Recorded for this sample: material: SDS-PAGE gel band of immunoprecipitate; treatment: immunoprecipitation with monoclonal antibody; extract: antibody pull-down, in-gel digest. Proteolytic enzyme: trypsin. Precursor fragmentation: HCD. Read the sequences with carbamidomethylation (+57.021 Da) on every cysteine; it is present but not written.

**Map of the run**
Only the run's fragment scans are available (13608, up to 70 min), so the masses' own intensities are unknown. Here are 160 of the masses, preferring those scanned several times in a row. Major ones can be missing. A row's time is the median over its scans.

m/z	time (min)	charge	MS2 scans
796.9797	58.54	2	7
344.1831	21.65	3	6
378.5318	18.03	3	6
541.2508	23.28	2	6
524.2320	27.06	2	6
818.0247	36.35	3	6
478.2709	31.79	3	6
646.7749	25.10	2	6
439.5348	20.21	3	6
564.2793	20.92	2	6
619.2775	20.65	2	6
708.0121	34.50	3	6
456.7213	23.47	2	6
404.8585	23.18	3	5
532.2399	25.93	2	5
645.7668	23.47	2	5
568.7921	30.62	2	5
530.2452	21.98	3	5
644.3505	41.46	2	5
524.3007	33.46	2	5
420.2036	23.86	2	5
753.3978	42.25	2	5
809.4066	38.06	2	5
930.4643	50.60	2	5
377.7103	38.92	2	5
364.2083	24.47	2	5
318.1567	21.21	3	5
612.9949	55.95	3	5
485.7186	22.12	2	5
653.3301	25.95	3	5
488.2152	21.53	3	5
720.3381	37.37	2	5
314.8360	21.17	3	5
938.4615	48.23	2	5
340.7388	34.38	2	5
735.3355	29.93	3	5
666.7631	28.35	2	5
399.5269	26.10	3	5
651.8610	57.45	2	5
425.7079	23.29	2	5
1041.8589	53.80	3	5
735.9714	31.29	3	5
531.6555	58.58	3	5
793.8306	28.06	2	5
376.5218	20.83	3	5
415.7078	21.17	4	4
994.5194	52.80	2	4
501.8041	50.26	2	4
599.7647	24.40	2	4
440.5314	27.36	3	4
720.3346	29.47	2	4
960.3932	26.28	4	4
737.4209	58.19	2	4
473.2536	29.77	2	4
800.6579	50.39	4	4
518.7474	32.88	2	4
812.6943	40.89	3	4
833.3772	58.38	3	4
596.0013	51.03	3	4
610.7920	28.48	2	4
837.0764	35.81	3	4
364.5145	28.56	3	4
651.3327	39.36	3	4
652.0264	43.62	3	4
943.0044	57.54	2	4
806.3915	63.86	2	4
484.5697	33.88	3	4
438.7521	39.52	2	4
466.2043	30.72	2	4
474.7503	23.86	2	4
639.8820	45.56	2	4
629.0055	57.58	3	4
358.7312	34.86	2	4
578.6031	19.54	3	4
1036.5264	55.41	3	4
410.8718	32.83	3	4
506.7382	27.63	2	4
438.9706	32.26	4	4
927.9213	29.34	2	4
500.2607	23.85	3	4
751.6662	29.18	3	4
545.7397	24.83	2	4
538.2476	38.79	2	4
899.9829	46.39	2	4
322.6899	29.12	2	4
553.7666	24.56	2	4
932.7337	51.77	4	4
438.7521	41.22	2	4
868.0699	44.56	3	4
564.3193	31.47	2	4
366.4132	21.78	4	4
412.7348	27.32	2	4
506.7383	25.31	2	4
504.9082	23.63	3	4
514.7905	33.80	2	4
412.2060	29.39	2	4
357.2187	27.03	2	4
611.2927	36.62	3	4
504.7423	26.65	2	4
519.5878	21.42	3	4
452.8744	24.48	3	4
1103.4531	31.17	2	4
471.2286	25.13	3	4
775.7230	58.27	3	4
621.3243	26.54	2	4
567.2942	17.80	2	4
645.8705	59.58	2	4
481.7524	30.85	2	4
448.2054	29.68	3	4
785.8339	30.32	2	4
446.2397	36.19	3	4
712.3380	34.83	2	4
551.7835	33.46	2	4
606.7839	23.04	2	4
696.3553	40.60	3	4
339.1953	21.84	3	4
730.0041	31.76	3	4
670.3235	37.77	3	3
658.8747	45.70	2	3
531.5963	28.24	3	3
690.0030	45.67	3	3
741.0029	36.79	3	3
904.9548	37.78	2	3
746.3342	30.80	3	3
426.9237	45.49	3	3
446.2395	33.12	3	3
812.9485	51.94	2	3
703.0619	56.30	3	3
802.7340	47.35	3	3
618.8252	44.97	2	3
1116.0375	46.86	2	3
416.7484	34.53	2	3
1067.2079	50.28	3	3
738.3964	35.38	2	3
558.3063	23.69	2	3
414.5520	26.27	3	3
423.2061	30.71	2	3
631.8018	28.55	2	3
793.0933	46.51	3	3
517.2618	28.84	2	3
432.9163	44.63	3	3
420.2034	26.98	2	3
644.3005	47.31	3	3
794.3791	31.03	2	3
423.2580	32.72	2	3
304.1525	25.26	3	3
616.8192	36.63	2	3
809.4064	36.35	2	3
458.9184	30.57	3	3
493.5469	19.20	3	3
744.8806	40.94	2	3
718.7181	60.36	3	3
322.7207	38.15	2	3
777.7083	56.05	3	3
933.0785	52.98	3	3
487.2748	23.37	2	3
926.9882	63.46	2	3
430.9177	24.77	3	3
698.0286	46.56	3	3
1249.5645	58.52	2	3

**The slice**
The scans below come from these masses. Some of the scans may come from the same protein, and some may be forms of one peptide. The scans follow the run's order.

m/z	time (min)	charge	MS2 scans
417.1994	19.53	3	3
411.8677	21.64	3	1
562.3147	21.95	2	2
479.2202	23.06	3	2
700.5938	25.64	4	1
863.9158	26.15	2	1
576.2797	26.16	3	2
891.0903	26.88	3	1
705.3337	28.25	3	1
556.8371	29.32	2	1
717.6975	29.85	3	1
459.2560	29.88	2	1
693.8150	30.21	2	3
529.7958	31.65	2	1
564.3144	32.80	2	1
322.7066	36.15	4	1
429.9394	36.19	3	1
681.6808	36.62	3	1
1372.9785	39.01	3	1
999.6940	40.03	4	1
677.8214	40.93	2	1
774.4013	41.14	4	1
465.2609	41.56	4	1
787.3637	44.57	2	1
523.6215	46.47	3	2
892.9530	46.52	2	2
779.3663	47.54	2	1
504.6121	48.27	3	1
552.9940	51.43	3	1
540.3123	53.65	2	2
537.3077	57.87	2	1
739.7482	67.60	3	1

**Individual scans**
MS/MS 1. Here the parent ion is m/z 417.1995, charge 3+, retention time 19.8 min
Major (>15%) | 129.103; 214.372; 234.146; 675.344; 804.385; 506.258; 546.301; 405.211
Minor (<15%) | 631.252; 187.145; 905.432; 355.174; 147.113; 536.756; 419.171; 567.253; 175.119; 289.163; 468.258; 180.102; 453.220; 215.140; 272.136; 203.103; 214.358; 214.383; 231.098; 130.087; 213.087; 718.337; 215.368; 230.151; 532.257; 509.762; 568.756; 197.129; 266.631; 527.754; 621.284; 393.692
Fragment annotation: 147.113 [y1], 234.146 [y2], 405.211 [y4], 506.258 [y5], 621.284 [y6], 718.337 [y7], 568.756 [y10^2], 532.257 [b4], 266.631 [b4^2], 129.103 [y1-H2O], 130.087 [y1-NH3], 536.756 [y10-CH4SO^2], 197.129 [b2-CH4SO], 468.258 [b4-CH4SO]
Proposed peptide: IM(ox)RDPDTGNSK, secure
From: Splicing factor 3B subunit 4 (SF3B4, Q15427, Homo sapiens)

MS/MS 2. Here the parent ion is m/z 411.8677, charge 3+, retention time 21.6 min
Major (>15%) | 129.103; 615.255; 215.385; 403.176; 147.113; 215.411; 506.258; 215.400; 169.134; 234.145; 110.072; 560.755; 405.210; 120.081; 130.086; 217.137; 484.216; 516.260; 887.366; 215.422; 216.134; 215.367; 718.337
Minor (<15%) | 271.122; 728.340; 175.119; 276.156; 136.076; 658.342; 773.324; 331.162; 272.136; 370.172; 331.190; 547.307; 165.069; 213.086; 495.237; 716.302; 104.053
Relative to scan 1, the neutral mass is about 16.00 Da lighter. Shared peaks include that scan's y1, y2, y4, y5 and y7. Moved by the same mass, divided by the ion's charge: that scan's b4 to 516.260, y10^2 to 560.755.
Fragment annotation: 147.113 [y1], 234.145 [y2], 405.210 [y4], 506.258 [y5], 718.337 [y7], 495.237 [y9^2], 560.755 [y10^2], 516.260 [b4], 728.340 [b6], 129.103 [y1-H2O], 130.086 [y1-NH3], 216.134 [y2-H2O], 331.162 [y3-NH3], 217.137 [a2], 403.176 [internal MRD], 484.216 [internal RDPD], 104.053 [M immonium]
Proposed peptide: IMRDPDTGNSK, secure
From: Splicing factor 3B subunit 4 (SF3B4, Q15427, Homo sapiens)

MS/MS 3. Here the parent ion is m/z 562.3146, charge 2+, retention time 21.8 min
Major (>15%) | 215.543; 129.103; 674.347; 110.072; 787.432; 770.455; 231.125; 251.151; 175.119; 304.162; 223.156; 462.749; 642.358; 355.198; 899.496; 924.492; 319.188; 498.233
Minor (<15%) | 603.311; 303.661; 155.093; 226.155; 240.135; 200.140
Fragment annotation: 175.119 [y1], 304.162 [y2], 603.311 [y5], 674.347 [y6], 787.432 [y7], 924.492 [y8], 462.749 [y8^2], 200.140 [b2], 319.188 [b3-H2O], 223.156 [internal HL-CO], 251.151 [internal HL], 110.072 [H immonium]
Proposed peptide: AKHLAAVEER, secure
From: SWI/SNF complex subunit SMARCC1 (SMARCC1, Q92922, Homo sapiens) (or a close relative)

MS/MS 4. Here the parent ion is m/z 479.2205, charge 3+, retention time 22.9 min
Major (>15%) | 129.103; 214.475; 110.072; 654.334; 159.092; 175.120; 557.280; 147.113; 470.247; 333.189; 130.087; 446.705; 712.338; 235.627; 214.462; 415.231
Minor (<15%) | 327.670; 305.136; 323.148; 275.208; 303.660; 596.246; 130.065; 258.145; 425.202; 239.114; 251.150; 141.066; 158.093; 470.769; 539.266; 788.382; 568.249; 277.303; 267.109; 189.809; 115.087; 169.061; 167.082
Fragment annotation: 175.120 [y1], 333.189 [y3], 470.247 [y4], 235.627 [y4^2], 557.280 [y5], 654.334 [y6], 327.670 [y6^2], 323.148 [b3], 596.246 [b6], 539.266 [y5-H2O], 169.061 [b2-NH3], 305.136 [b3-H2O], 158.093 [a2], 568.249 [a6], 239.114 [internal HE-CO], 267.109 [internal HE], 110.072 [H immonium], 159.092 [W immonium]
Proposed peptide: ANHEGSWPSHGTR, secure
From: AT-rich interactive domain-containing protein 1A (ARID1A, O14497, Homo sapiens)

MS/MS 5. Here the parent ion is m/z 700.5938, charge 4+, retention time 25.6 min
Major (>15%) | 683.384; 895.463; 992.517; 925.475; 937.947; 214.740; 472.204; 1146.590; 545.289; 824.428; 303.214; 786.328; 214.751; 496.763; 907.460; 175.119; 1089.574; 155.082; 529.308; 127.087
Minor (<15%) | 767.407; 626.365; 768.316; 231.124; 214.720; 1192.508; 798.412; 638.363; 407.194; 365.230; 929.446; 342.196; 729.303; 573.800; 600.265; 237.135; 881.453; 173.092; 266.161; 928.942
Fragment annotation: 175.119 [y1], 303.214 [y2], 529.308 [y4], 626.365 [y5], 683.384 [y6], 342.196 [y6^2], 798.412 [y7], 895.463 [y8], 992.517 [y9], 496.763 [y9^2], 1089.574 [y10], 545.289 [y10^2], 1146.590 [y11], 573.800 [y11^2], 937.947 [y18^2], 266.161 [b2], 365.230 [b3], 638.363 [b6], 767.407 [b7], 824.428 [b8], 925.475 [b9], 928.942 [y18-H2O^2], 907.460 [b9-H2O], 127.087 [internal PG-CO], 155.082 [internal PG], 173.092 [internal TA], 237.135 [internal HV], 407.194 [internal PPPD], 472.204 [internal PGTTD], 600.265 [internal PGTTDQ], 929.446 [y18-H2O^2 iso1]
Proposed peptide: KHVTTAEGTPGTTDQEGPPPDGPPEKR, secure
From: AT-rich interactive domain-containing protein 1A (ARID1A, O14497, Homo sapiens)

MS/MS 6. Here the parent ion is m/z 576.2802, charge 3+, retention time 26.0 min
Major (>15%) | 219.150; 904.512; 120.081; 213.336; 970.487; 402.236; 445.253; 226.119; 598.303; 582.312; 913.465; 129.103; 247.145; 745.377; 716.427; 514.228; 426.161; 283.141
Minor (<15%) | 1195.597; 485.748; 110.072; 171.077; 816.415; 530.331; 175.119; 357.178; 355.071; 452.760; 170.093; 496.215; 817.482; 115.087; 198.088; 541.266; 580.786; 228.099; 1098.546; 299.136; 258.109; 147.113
Fragment annotation: 175.119 [y1], 445.253 [y4], 582.312 [y5], 745.377 [y6], 816.415 [y7], 913.465 [y8], 970.487 [y9], 485.748 [y9^2], 1098.546 [y10], 1195.597 [y11], 598.303 [y11^2], 541.266 [y10-NH3^2], 198.088 [b2-H2O], 299.136 [b3-H2O], 514.228 [b6-H2O], 226.119 [internal GPA], 283.141 [internal PQG], 110.072 [H immonium]
Proposed peptide: QSTGSAPQGPAYHGVNR, secure
From: AT-rich interactive domain-containing protein 1A (ARID1A, O14497, Homo sapiens)

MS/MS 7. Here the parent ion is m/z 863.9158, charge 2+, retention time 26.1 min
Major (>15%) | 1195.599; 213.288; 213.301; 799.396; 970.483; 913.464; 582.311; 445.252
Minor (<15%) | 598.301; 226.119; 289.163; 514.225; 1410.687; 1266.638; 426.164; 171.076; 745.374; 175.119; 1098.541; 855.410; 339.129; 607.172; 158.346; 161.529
The same neutral mass as scan 6, at another charge and at about the same time. Recurring here: scan 6's y4, y5, y6, y8, y9, y10, y11 and y11^2.
Fragment annotation: 175.119 [y1], 289.163 [y2], 445.252 [y4], 582.311 [y5], 745.374 [y6], 913.464 [y8], 970.483 [y9], 1098.541 [y10], 1195.599 [y11], 598.301 [y11^2], 1266.638 [y12], 1410.687 [y14], 514.225 [b6-H2O], 855.410 [parent-NH3^2], 226.119 [internal PQ]
Proposed peptide: QSTGSAPQGPAYHGVNR, secure
From: AT-rich interactive domain-containing protein 1A (ARID1A, O14497, Homo sapiens)

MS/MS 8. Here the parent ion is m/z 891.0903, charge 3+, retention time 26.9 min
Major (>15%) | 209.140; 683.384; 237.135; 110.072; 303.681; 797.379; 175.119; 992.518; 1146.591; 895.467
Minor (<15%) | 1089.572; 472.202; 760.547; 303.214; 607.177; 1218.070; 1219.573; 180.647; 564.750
Compared with scan 5, this peptide measures about 128.10 Da lighter. Recurring here: scan 5's y1, y2, y6, y8, y9, y10 and y11. Shifted by that mass: that scan's b3 to 237.135 (b2 here), b9 to 797.379 (b8 here).
Fragment annotation: 175.119 [y1], 303.214 [y2], 683.384 [y6], 895.467 [y8], 992.518 [y9], 1089.572 [y10], 1146.591 [y11], 1218.070 [y24^2], 237.135 [b2], 797.379 [b8], 209.140 [a2], 472.202 [internal PGTTD], 110.072 [H immonium]
Proposed peptide: HVTTAEGTPGTTDQEGPPPDGPPEKR, probable
From: AT-rich interactive domain-containing protein 1A (ARID1A, O14497, Homo sapiens)

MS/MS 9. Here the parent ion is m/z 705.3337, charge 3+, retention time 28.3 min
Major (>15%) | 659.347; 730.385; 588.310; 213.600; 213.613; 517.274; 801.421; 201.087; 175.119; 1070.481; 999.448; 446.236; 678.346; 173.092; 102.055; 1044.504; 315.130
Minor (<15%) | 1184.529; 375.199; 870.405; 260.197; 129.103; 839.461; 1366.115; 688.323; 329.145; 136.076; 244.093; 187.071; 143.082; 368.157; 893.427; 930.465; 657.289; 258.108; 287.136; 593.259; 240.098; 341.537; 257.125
Fragment annotation: 175.119 [y1], 375.199 [y3], 446.236 [y4], 517.274 [y5], 588.310 [y6], 659.347 [y7], 730.385 [y8], 801.421 [y9], 930.465 [y10], 1044.504 [y12], 893.427 [y18^2], 201.087 [b2], 329.145 [b3], 870.405 [b7], 999.448 [b8], 1070.481 [b9], 1184.529 [b11], 657.289 [b12^2], 287.136 [y2-NH3], 173.092 [a2], 143.082 [internal AA], 187.071 [internal GE], 240.098 [internal EQ-H2O], 244.093 [internal GGE], 257.125 [internal QQ], 258.108 [internal EQ], 315.130 [internal EAGG], 102.055 [E immonium]
Proposed peptide: AEQQQREEAGGEAAAAAAAER, secure
From: AT-rich interactive domain-containing protein 1A (ARID1A, O14497, Homo sapiens)

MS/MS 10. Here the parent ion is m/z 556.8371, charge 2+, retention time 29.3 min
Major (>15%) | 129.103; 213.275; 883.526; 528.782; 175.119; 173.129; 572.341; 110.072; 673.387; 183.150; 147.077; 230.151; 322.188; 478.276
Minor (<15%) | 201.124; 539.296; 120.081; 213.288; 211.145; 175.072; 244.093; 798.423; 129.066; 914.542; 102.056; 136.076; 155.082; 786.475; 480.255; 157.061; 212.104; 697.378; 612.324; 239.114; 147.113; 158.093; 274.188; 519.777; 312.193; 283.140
Fragment annotation: 147.113 [y1], 572.341 [y6], 673.387 [y7], 786.475 [y8], 883.526 [y9], 230.151 [b2], 129.103 [y1-H2O], 201.124 [y2-NH3], 312.193 [internal PLT]
Proposed peptide: TKPLTPSIGAK, secure
From: Cyclin-dependent kinase 13 (CDK13, Q14004, Homo sapiens)

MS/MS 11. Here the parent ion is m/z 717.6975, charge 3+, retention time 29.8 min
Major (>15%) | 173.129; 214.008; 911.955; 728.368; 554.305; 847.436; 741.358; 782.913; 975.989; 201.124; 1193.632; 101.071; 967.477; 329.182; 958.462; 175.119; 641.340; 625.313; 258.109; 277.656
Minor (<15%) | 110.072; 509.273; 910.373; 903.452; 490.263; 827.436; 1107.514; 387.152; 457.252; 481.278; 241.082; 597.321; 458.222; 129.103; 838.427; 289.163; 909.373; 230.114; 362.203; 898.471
Fragment annotation: 175.119 [y1], 457.252 [y5], 554.305 [y6], 277.656 [y6^2], 641.340 [y7], 728.368 [y8], 827.436 [y9], 898.471 [y10], 1193.632 [y13], 597.321 [y13^2], 782.913 [y16^2], 847.436 [y17^2], 911.955 [y18^2], 975.989 [y19^2], 201.124 [b2], 329.182 [b3], 458.222 [b4], 958.462 [b8], 838.427 [y17-H2O^2], 903.452 [y18-NH3^2], 967.477 [y19-NH3^2], 173.129 [a2], 230.114 [internal QE-CO], 258.109 [internal QE], 387.152 [internal QEE], 101.071 [Q immonium]
Proposed peptide: SLQEEQSRPPTAVSSPGGPAR, secure
From: Kanadaptin (SLC4A1AP, Q9BWU0, Homo sapiens)

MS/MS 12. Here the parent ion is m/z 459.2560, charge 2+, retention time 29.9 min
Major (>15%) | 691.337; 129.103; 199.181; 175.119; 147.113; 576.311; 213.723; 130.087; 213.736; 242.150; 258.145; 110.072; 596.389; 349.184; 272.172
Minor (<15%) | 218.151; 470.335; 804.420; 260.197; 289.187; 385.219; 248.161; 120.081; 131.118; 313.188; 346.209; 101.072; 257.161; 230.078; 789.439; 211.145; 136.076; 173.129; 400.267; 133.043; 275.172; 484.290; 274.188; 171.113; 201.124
Fragment annotation: 175.119 [y1], 349.184 [y3], 576.311 [y5], 691.337 [y6], 804.420 [y7], 199.181 [a2]
Proposed peptide: LIDNISSR, secure
From: Small ribosomal subunit protein mS27 (MRPS27, Q92552, Homo sapiens)

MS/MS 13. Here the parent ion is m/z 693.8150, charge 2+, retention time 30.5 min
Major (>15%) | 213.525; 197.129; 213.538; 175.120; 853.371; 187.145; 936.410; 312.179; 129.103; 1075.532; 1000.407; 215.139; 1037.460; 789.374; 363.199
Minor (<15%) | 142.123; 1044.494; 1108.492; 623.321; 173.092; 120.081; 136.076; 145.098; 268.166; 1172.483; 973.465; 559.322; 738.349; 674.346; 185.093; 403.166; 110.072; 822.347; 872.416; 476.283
Fragment annotation: 175.120 [y1], 363.199 [y3], 476.283 [y4], 623.321 [y5], 738.349 [y6], 853.371 [y7], 1000.407 [y8], 1172.483 [y10], 215.139 [b2], 559.322 [y5-CH4SO], 674.346 [y6-CH4SO], 789.374 [y7-CH4SO], 936.410 [y8-CH4SO], 1037.460 [y9-CH4SO], 1108.492 [y10-CH4SO], 197.129 [b2-H2O], 268.166 [b3-H2O], 187.145 [a2]
Proposed peptide: ITATM(ox)DDM(ox)LSTR, secure
From: AT-rich interactive domain-containing protein 1A (ARID1A, O14497, Homo sapiens)

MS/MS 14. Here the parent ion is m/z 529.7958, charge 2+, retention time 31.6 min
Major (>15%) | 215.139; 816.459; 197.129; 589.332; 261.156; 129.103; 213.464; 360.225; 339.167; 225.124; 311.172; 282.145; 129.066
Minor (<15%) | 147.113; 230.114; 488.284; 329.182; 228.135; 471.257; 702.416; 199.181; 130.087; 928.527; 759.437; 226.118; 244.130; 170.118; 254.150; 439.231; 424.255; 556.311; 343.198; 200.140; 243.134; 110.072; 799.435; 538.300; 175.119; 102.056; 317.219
Fragment annotation: 147.113 [y1], 261.156 [y2], 360.225 [y3], 488.284 [y4], 589.332 [y5], 702.416 [y6], 759.437 [y7], 816.459 [y8], 243.134 [b2], 129.103 [y1-H2O], 130.087 [y1-NH3], 244.130 [y2-NH3], 343.198 [y3-NH3], 471.257 [y4-NH3], 799.435 [y8-NH3], 225.124 [b2-H2O], 282.145 [b3-H2O], 339.167 [b4-H2O], 102.056 [a1], 215.139 [a2], 200.140 [internal QV-CO], 228.135 [internal QV], 230.114 [internal TQ], 311.172 [internal TQV-H2O], 329.182 [internal TQV]
Proposed peptide: EIGGLTQVNK, secure
From: AT-rich interactive domain-containing protein 1A (ARID1A, O14497, Homo sapiens)

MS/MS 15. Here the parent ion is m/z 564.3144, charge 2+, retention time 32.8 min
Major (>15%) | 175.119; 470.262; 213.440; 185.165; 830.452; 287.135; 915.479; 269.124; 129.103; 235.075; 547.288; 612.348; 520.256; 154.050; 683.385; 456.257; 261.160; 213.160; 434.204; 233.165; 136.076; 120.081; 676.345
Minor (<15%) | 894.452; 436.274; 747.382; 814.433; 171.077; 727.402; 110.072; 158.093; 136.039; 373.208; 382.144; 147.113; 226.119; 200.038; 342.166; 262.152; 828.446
Fragment annotation: none
Proposed peptide: unknown

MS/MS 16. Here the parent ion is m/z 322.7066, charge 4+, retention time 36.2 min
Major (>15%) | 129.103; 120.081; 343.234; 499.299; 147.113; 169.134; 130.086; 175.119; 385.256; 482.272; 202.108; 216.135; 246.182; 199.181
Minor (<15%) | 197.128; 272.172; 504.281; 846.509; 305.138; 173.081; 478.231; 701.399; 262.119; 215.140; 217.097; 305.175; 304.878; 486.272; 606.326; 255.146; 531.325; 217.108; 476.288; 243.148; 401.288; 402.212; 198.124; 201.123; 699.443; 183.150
Fragment annotation: 147.113 [y1], 246.182 [y2], 343.234 [y3], 699.443 [y6], 846.509 [y7], 531.325 [y9^2], 129.103 [y1-H2O], 130.086 [y1-NH3], 199.181 [a2], 476.288 [internal ISKF], 478.231 [internal SKFD], 504.281 [internal FDKL], 120.081 [F immonium]
Proposed peptide: LISKFDKLPVK, secure
From: AT-rich interactive domain-containing protein 1A (ARID1A, O14497, Homo sapiens)

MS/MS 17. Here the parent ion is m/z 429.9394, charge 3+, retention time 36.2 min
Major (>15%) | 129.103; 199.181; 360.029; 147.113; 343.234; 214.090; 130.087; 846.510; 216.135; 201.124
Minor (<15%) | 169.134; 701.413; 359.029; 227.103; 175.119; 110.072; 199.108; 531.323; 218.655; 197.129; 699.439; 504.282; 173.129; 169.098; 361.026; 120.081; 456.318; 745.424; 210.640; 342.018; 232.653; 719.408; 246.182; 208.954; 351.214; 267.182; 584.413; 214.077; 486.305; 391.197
Same neutral mass as scan 16, in a different charge state and at about the same time. Recurring here: scan 16's y1, y2, y3, y6, y7 and y9^2.
Fragment annotation: 147.113 [y1], 246.182 [y2], 343.234 [y3], 456.318 [y4], 584.413 [y5], 699.439 [y6], 846.510 [y7], 531.323 [y9^2], 129.103 [y1-H2O], 130.087 [y1-NH3], 199.181 [a2], 391.197 [internal KFD], 504.282 [internal FDKL], 120.081 [F immonium]
Proposed peptide: LISKFDKLPVK, secure
From: AT-rich interactive domain-containing protein 1A (ARID1A, O14497, Homo sapiens)

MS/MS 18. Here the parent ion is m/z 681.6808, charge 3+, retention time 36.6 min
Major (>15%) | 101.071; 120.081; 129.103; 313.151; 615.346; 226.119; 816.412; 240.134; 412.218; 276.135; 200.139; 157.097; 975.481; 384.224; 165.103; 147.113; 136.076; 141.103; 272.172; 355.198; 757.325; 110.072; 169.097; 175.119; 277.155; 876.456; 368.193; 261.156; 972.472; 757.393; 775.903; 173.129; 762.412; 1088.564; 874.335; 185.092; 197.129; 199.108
Fragment annotation: 147.113 [y1], 261.156 [y2], 615.346 [y5], 762.412 [y6], 876.456 [y7], 816.412 [y14^2], 185.092 [b2], 313.151 [b3], 412.218 [b4], 129.103 [y1-H2O], 157.097 [a2], 384.224 [a4], 240.134 [internal PAA], 355.198 [internal PEK], 368.193 [internal PAAQ], 101.071 [Q immonium], 120.081 [F immonium]
Proposed peptide: SPQVPAAQQM(ox)LNFPEKNK, probable
From: SWI/SNF complex subunit SMARCC1 (SMARCC1, Q92922, Homo sapiens)

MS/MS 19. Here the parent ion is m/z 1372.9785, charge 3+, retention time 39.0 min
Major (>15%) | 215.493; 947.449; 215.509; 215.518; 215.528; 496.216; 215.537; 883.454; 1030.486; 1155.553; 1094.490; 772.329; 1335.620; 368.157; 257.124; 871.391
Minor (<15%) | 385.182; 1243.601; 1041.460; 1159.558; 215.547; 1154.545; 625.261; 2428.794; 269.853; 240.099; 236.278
Fragment annotation: none
Proposed peptide: no peptide assigned

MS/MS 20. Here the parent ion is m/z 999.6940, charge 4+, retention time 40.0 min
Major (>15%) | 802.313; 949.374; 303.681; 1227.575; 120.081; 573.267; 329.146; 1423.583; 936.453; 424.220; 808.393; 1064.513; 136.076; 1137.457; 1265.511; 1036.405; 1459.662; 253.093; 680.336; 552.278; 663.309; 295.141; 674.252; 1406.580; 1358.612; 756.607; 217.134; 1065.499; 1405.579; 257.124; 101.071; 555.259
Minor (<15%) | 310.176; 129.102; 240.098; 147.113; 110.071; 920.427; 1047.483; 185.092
Fragment annotation: 147.113 [y1], 310.176 [y2], 424.220 [y3], 552.278 [y4], 680.336 [y5], 808.393 [y6], 936.453 [y7], 1064.513 [y8], 1227.575 [y9], 1358.612 [y10], 1459.662 [y11], 253.093 [b2], 674.252 [b6], 802.313 [b7], 949.374 [b8], 1036.405 [b9], 1137.457 [b10], 1265.511 [b11], 1423.583 [b13], 129.102 [y1-H2O], 663.309 [y5-NH3], 1047.483 [y8-NH3], 1065.499 [y17-H2O^2], 1405.579 [b13-H2O], 185.092 [internal PS], 257.124 [internal QQ], 329.146 [internal PSGS], 573.267 [internal PSGSPF], 101.071 [Q immonium], 110.071 [H immonium], 120.081 [F immonium], 136.076 [Y immonium], 1406.580 [b13-H2O iso1]
Proposed peptide: HDSYGNQFSTQGTPSGSPFPSQQTTMYQQQQQNYK, secure
From: AT-rich interactive domain-containing protein 1A (ARID1A, O14497, Homo sapiens)

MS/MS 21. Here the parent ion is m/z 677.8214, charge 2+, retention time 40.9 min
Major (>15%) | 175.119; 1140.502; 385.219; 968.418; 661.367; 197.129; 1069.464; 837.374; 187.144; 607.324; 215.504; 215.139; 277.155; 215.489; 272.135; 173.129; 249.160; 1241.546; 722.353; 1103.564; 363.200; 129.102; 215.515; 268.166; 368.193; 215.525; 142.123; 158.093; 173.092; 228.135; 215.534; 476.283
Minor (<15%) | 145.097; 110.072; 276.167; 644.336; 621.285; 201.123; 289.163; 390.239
Compared with scan 13, this peptide measures about 31.99 Da lighter. Shared peaks include scan 13's b2, y1, y3 and y4. Moved by the same mass: scan 13's y8 to 968.418, y10 to 1140.502.
Fragment annotation: 175.119 [y1], 276.167 [y2], 363.200 [y3], 476.283 [y4], 607.324 [y5], 722.353 [y6], 837.374 [y7], 968.418 [y8], 1069.464 [y9], 1140.502 [y10], 1241.546 [y11], 621.285 [y11^2], 215.139 [b2], 158.093 [y1-NH3], 197.129 [b2-H2O], 268.166 [b3-H2O], 187.144 [a2], 145.097 [internal TA-CO], 173.092 [internal TA], 173.129 [internal LS-CO], 201.123 [internal LS]
Proposed peptide: ITATMDDMLSTR, secure
From: AT-rich interactive domain-containing protein 1A (ARID1A, O14497, Homo sapiens)

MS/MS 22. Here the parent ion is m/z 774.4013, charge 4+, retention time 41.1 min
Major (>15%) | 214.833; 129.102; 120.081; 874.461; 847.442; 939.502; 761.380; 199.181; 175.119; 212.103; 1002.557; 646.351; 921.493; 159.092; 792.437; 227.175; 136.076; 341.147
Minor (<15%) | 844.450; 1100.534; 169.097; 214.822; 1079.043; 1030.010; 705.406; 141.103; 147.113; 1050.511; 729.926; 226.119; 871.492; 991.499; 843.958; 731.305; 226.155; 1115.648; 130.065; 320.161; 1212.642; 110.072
Fragment annotation: 175.119 [y1], 646.351 [y5], 761.380 [y6], 874.461 [y7], 1002.557 [y8], 1115.648 [y9], 843.958 [y14^2], 1030.010 [y17^2], 227.175 [b2], 705.406 [b6], 792.437 [b7], 939.502 [b8], 921.493 [b8-H2O], 199.181 [a2], 212.103 [internal PN], 341.147 [internal PNE], 110.072 [H immonium], 120.081 [F immonium]
Proposed peptide: ILVNHQSFPNEENDVDKIKLDQETLR, probable
From: Ras-related protein Rab-32 (RAB32, Q13637, Homo sapiens)

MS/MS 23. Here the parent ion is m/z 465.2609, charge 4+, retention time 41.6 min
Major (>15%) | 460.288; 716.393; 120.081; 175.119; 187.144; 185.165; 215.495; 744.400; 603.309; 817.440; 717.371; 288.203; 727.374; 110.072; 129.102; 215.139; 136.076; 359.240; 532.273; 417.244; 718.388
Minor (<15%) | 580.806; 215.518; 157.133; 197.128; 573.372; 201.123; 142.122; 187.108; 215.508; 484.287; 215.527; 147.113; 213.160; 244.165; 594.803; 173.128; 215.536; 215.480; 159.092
Fragment annotation: 175.119 [y1], 288.203 [y2], 359.240 [y3], 460.288 [y4], 573.372 [y5], 484.287 [b4], 727.374 [b6], 594.803 [b10^2], 120.081 [b2-NH3^2]
Proposed peptide: VRLDNEKEGFPITAIR, secure
From: Cyclin-dependent kinase 13 (CDK13, Q14004, Homo sapiens) (or a close relative)

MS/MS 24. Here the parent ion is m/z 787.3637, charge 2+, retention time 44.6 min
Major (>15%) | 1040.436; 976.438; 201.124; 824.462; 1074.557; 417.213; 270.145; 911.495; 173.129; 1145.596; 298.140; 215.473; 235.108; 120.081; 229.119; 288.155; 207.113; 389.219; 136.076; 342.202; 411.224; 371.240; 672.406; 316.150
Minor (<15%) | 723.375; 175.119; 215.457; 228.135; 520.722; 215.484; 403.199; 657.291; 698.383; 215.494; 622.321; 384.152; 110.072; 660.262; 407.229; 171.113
Fragment annotation: 657.291 [y5], 1040.436 [y9], 520.722 [y9^2], 201.124 [b2], 288.155 [b3], 976.438 [y9-CH4SO], 270.145 [b3-H2O], 417.213 [b4-H2O], 173.129 [a2], 384.152 [internal PGND], 660.262 [internal PGNDFE], 120.081 [F immonium]
Proposed peptide: SLSFVPGNDFEM(ox)SK, probable
From: AT-rich interactive domain-containing protein 1A (ARID1A, O14497, Homo sapiens)

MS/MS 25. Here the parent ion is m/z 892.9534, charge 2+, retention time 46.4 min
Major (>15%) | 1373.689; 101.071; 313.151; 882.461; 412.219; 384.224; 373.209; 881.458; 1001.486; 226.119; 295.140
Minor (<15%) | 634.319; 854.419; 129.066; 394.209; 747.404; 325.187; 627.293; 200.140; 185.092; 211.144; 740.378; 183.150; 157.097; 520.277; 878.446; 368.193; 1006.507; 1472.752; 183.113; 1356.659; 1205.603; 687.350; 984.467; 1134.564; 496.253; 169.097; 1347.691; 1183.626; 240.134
Relative to scan 18, this peptide measures about 258.13 Da lighter. The peaks in common include scan 18's b2, b3 and b4. Moved by the same mass, divided by the ion's charge: scan 18's y14^2 to 687.350 (y12^2 here).
Fragment annotation: 373.209 [y3], 520.277 [y4], 634.319 [y5], 747.404 [y6], 878.446 [y7], 1006.507 [y8], 1134.564 [y9], 1205.603 [y10], 1373.689 [y12], 687.350 [y12^2], 1472.752 [y13], 185.092 [b2], 313.151 [b3], 412.219 [b4], 1356.659 [y12-NH3], 295.140 [b3-H2O], 394.209 [b4-H2O], 157.097 [a2], 384.224 [a4], 169.097 [internal PA], 226.119 [internal PQ], 240.134 [internal PAA], 325.187 [internal PQV], 368.193 [internal PAAQ], 496.253 [internal PAAQQ], 627.293 [internal PAAQQM], 101.071 [Q immonium]
Proposed peptide: SPQVPAAQQMLNFPEK, secure
From: SWI/SNF complex subunit SMARCC1 (SMARCC1, Q92922, Homo sapiens)

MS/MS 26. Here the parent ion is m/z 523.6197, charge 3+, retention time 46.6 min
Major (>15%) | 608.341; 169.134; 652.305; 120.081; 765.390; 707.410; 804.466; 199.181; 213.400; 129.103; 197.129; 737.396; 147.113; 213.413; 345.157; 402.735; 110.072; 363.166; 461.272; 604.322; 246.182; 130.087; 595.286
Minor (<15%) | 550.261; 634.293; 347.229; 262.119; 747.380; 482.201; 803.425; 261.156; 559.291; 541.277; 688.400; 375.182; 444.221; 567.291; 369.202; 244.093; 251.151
Fragment annotation: 147.113 [y1], 246.182 [y2], 347.229 [y3], 461.272 [y4], 608.341 [y5], 707.410 [y6], 804.466 [y7], 402.735 [y7^2], 244.093 [b3], 482.201 [b5], 595.286 [b6], 652.305 [b7], 765.390 [b8], 129.103 [y1-H2O], 130.087 [y1-NH3], 634.293 [b7-H2O], 747.380 [b8-H2O], 567.291 [a6], 737.396 [a8], 169.134 [internal PV-CO], 197.129 [internal PV], 251.151 [internal HL], 262.119 [internal FN], 345.157 [internal FNT-H2O], 363.166 [internal FNT], 559.291 [internal PVFNT], 110.072 [H immonium], 120.081 [F immonium]
Proposed peptide: GGQ(deam)THLGLPVFNTVK, probable
From: Succinate--CoA ligase [ADP/GDP-forming] subunit alpha, mitochondrial (SUCLG1, P53597, Homo sapiens)

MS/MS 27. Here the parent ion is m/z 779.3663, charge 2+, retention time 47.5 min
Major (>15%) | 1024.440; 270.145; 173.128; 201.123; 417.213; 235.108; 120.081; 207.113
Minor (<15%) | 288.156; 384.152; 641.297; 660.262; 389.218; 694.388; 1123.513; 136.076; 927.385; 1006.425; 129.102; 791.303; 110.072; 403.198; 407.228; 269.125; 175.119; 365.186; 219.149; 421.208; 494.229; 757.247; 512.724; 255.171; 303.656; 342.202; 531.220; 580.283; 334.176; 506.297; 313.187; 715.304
Against scan 24, the neutral mass is about 15.99 Da lighter. Recurring here: that scan's b2 and b3. Moved by the same mass, divided by the ion's charge: scan 24's y5 to 641.297, y9 to 1024.440, y9^2 to 512.724.
Fragment annotation: 365.186 [y3], 494.229 [y4], 641.297 [y5], 927.385 [y8], 1024.440 [y9], 512.724 [y9^2], 1123.513 [y10], 201.123 [b2], 288.156 [b3], 129.102 [y1-H2O], 1006.425 [y9-H2O], 270.145 [b3-H2O], 417.213 [b4-H2O], 173.128 [a2], 207.113 [internal SF-CO], 235.108 [internal SF], 269.125 [internal PGN], 334.176 [internal SFV], 384.152 [internal PGND], 531.220 [internal PGNDF], 660.262 [internal PGNDFE], 120.081 [F immonium]
Proposed peptide: SLSFVPGNDFEMSK, secure
From: AT-rich interactive domain-containing protein 1A (ARID1A, O14497, Homo sapiens)

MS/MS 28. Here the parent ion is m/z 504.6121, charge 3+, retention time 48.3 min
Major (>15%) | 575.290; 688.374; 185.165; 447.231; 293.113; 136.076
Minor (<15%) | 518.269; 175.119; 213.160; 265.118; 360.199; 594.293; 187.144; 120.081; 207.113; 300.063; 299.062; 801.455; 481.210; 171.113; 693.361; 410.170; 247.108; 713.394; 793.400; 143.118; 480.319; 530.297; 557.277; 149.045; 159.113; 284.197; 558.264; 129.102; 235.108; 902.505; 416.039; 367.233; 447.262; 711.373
Fragment annotation: 175.119 [y1], 360.199 [y3], 447.231 [y4], 518.269 [y5], 575.290 [y6], 688.374 [y7], 801.455 [y8], 902.505 [y9], 213.160 [b2], 284.197 [b3], 447.262 [b4], 711.373 [b6], 557.277 [y6-H2O], 558.264 [y6-NH3], 693.361 [b6-H2O], 185.165 [a2], 143.118 [internal VA-CO], 171.113 [internal VA], 207.113 [internal AY-CO], 235.108 [internal AY], 247.108 [internal YT-H2O], 265.118 [internal YT], 136.076 [Y immonium]
Proposed peptide: LVAYYTLIGASGQR, secure
From: Complement C3 (C3, P01024, Homo sapiens)

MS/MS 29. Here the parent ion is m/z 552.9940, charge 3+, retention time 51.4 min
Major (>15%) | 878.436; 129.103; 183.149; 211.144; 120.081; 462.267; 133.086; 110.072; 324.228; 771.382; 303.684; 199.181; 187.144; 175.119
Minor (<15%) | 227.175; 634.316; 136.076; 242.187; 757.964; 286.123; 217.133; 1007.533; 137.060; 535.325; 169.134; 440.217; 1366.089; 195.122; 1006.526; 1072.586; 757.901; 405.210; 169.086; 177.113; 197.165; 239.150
Fragment annotation: none
Proposed peptide: unassigned

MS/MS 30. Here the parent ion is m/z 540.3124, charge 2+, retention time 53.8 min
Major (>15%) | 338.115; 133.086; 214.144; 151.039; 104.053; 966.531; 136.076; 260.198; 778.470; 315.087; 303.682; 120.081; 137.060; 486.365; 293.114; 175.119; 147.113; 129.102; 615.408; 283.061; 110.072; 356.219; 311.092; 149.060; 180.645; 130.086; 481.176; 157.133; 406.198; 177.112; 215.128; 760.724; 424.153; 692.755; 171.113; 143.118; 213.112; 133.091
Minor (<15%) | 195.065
Fragment annotation: none
Proposed peptide: unassigned

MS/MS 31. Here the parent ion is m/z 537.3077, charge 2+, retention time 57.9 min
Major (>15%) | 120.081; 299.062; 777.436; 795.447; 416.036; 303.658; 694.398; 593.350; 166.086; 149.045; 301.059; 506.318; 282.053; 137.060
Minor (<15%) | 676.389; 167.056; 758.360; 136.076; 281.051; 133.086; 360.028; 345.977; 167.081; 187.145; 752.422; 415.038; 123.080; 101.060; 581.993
Fragment annotation: 166.086 [y1], 506.318 [b4], 694.398 [b6], 795.447 [b7], 676.389 [b6-H2O], 777.436 [b7-H2O], 120.081 [F immonium]
Proposed peptide: HVRLTSTLF, secure
From: Dynein heavy chain domain-containing protein 1 isoform X1 (dnhd1, A0AC58GSD9, Danio rerio)

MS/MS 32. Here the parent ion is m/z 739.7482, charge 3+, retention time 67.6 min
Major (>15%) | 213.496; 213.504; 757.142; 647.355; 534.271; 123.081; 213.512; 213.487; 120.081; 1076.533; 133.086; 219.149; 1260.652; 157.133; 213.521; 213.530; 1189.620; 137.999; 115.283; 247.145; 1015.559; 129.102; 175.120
Fragment annotation: 534.271 [y5], 647.355 [y6], 1076.533 [y10], 1189.620 [y11], 1260.652 [y12], 247.145 [b2], 129.102 [y1-H2O], 219.149 [a2], 120.081 [F immonium]
Proposed peptide: VFSLAVNLIAIDSQVLCGAVK, probable
From: Complement C3 (C3, P01024, Homo sapiens)

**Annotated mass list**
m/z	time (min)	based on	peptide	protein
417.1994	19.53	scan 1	IM(ox)RDPDTGNSK	SF3B4
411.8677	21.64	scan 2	IMRDPDTGNSK	SF3B4
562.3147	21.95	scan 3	AKHLAAVEER	SMARCC1 (or a close relative)
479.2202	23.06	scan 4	ANHEGSWPSHGTR	ARID1A
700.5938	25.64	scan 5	KHVTTAEGTPGTTDQEGPPPDGPPEKR	ARID1A
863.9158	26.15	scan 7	QSTGSAPQGPAYHGVNR	ARID1A
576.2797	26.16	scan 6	QSTGSAPQGPAYHGVNR	ARID1A
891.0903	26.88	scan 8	HVTTAEGTPGTTDQEGPPPDGPPEKR	ARID1A
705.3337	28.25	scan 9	AEQQQREEAGGEAAAAAAAER	ARID1A
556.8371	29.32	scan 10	TKPLTPSIGAK	CDK13
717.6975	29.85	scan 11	SLQEEQSRPPTAVSSPGGPAR	SLC4A1AP
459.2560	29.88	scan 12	LIDNISSR	MRPS27
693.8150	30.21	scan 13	ITATM(ox)DDM(ox)LSTR	ARID1A
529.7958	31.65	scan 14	EIGGLTQVNK	ARID1A
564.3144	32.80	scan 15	unlabelled	-
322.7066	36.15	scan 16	LISKFDKLPVK	ARID1A
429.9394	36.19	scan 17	LISKFDKLPVK	ARID1A
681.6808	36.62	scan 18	SPQVPAAQQM(ox)LNFPEKNK	SMARCC1
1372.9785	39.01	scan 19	unlabelled	-
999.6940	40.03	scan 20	HDSYGNQFSTQGTPSGSPFPSQQTTMYQQQQQNYK	ARID1A
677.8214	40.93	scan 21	ITATMDDMLSTR	ARID1A
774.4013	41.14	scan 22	ILVNHQSFPNEENDVDKIKLDQETLR	RAB32
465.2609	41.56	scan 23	VRLDNEKEGFPITAIR	CDK13 (or a close relative)
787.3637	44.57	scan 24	SLSFVPGNDFEM(ox)SK	ARID1A
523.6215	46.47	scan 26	GGQ(deam)THLGLPVFNTVK	SUCLG1
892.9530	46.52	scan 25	SPQVPAAQQMLNFPEK	SMARCC1
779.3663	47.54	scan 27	SLSFVPGNDFEMSK	ARID1A
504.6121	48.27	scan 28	LVAYYTLIGASGQR	C3
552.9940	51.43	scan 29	unlabelled	-
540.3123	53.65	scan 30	unlabelled	-
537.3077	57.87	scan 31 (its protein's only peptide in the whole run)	HVRLTSTLF	dnhd1 (rests on one peptide)
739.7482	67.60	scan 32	VFSLAVNLIAIDSQVLCGAVK	C3

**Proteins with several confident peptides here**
- Scans 3, 18 and 25: 3 peptides of SWI/SNF complex subunit SMARCC1 (SMARCC1, Q92922, Homo sapiens). These scans cover residues 573-590 and 881-890 of its 1105 residues. 1 of the peptides could also come from a close relative.
- Scans 4, 5, 6, 7, 8, 9, 13, 14, 16, 17, 20, 21, 24 and 27: 10 peptides of AT-rich interactive domain-containing protein 1A (ARID1A, O14497, Homo sapiens). These scans cover residues 27-47, 1060-1069, 1336-1370, 1512-1528, 1539-1551, 1805-1815, 1880-1918 and 1990-2003 of its 2285 residues.
- Scans 10 and 23: 2 peptides of Cyclin-dependent kinase 13 (CDK13, Q14004, Homo sapiens). These scans cover residues 584-594 and 736-751 of its 1512 residues. 1 of the peptides could also come from a close relative.
- Scans 28 and 32: 2 peptides of Complement C3 (C3, P01024, Homo sapiens). These scans cover residues 531-544 and 1085-1105 of its 1663 residues.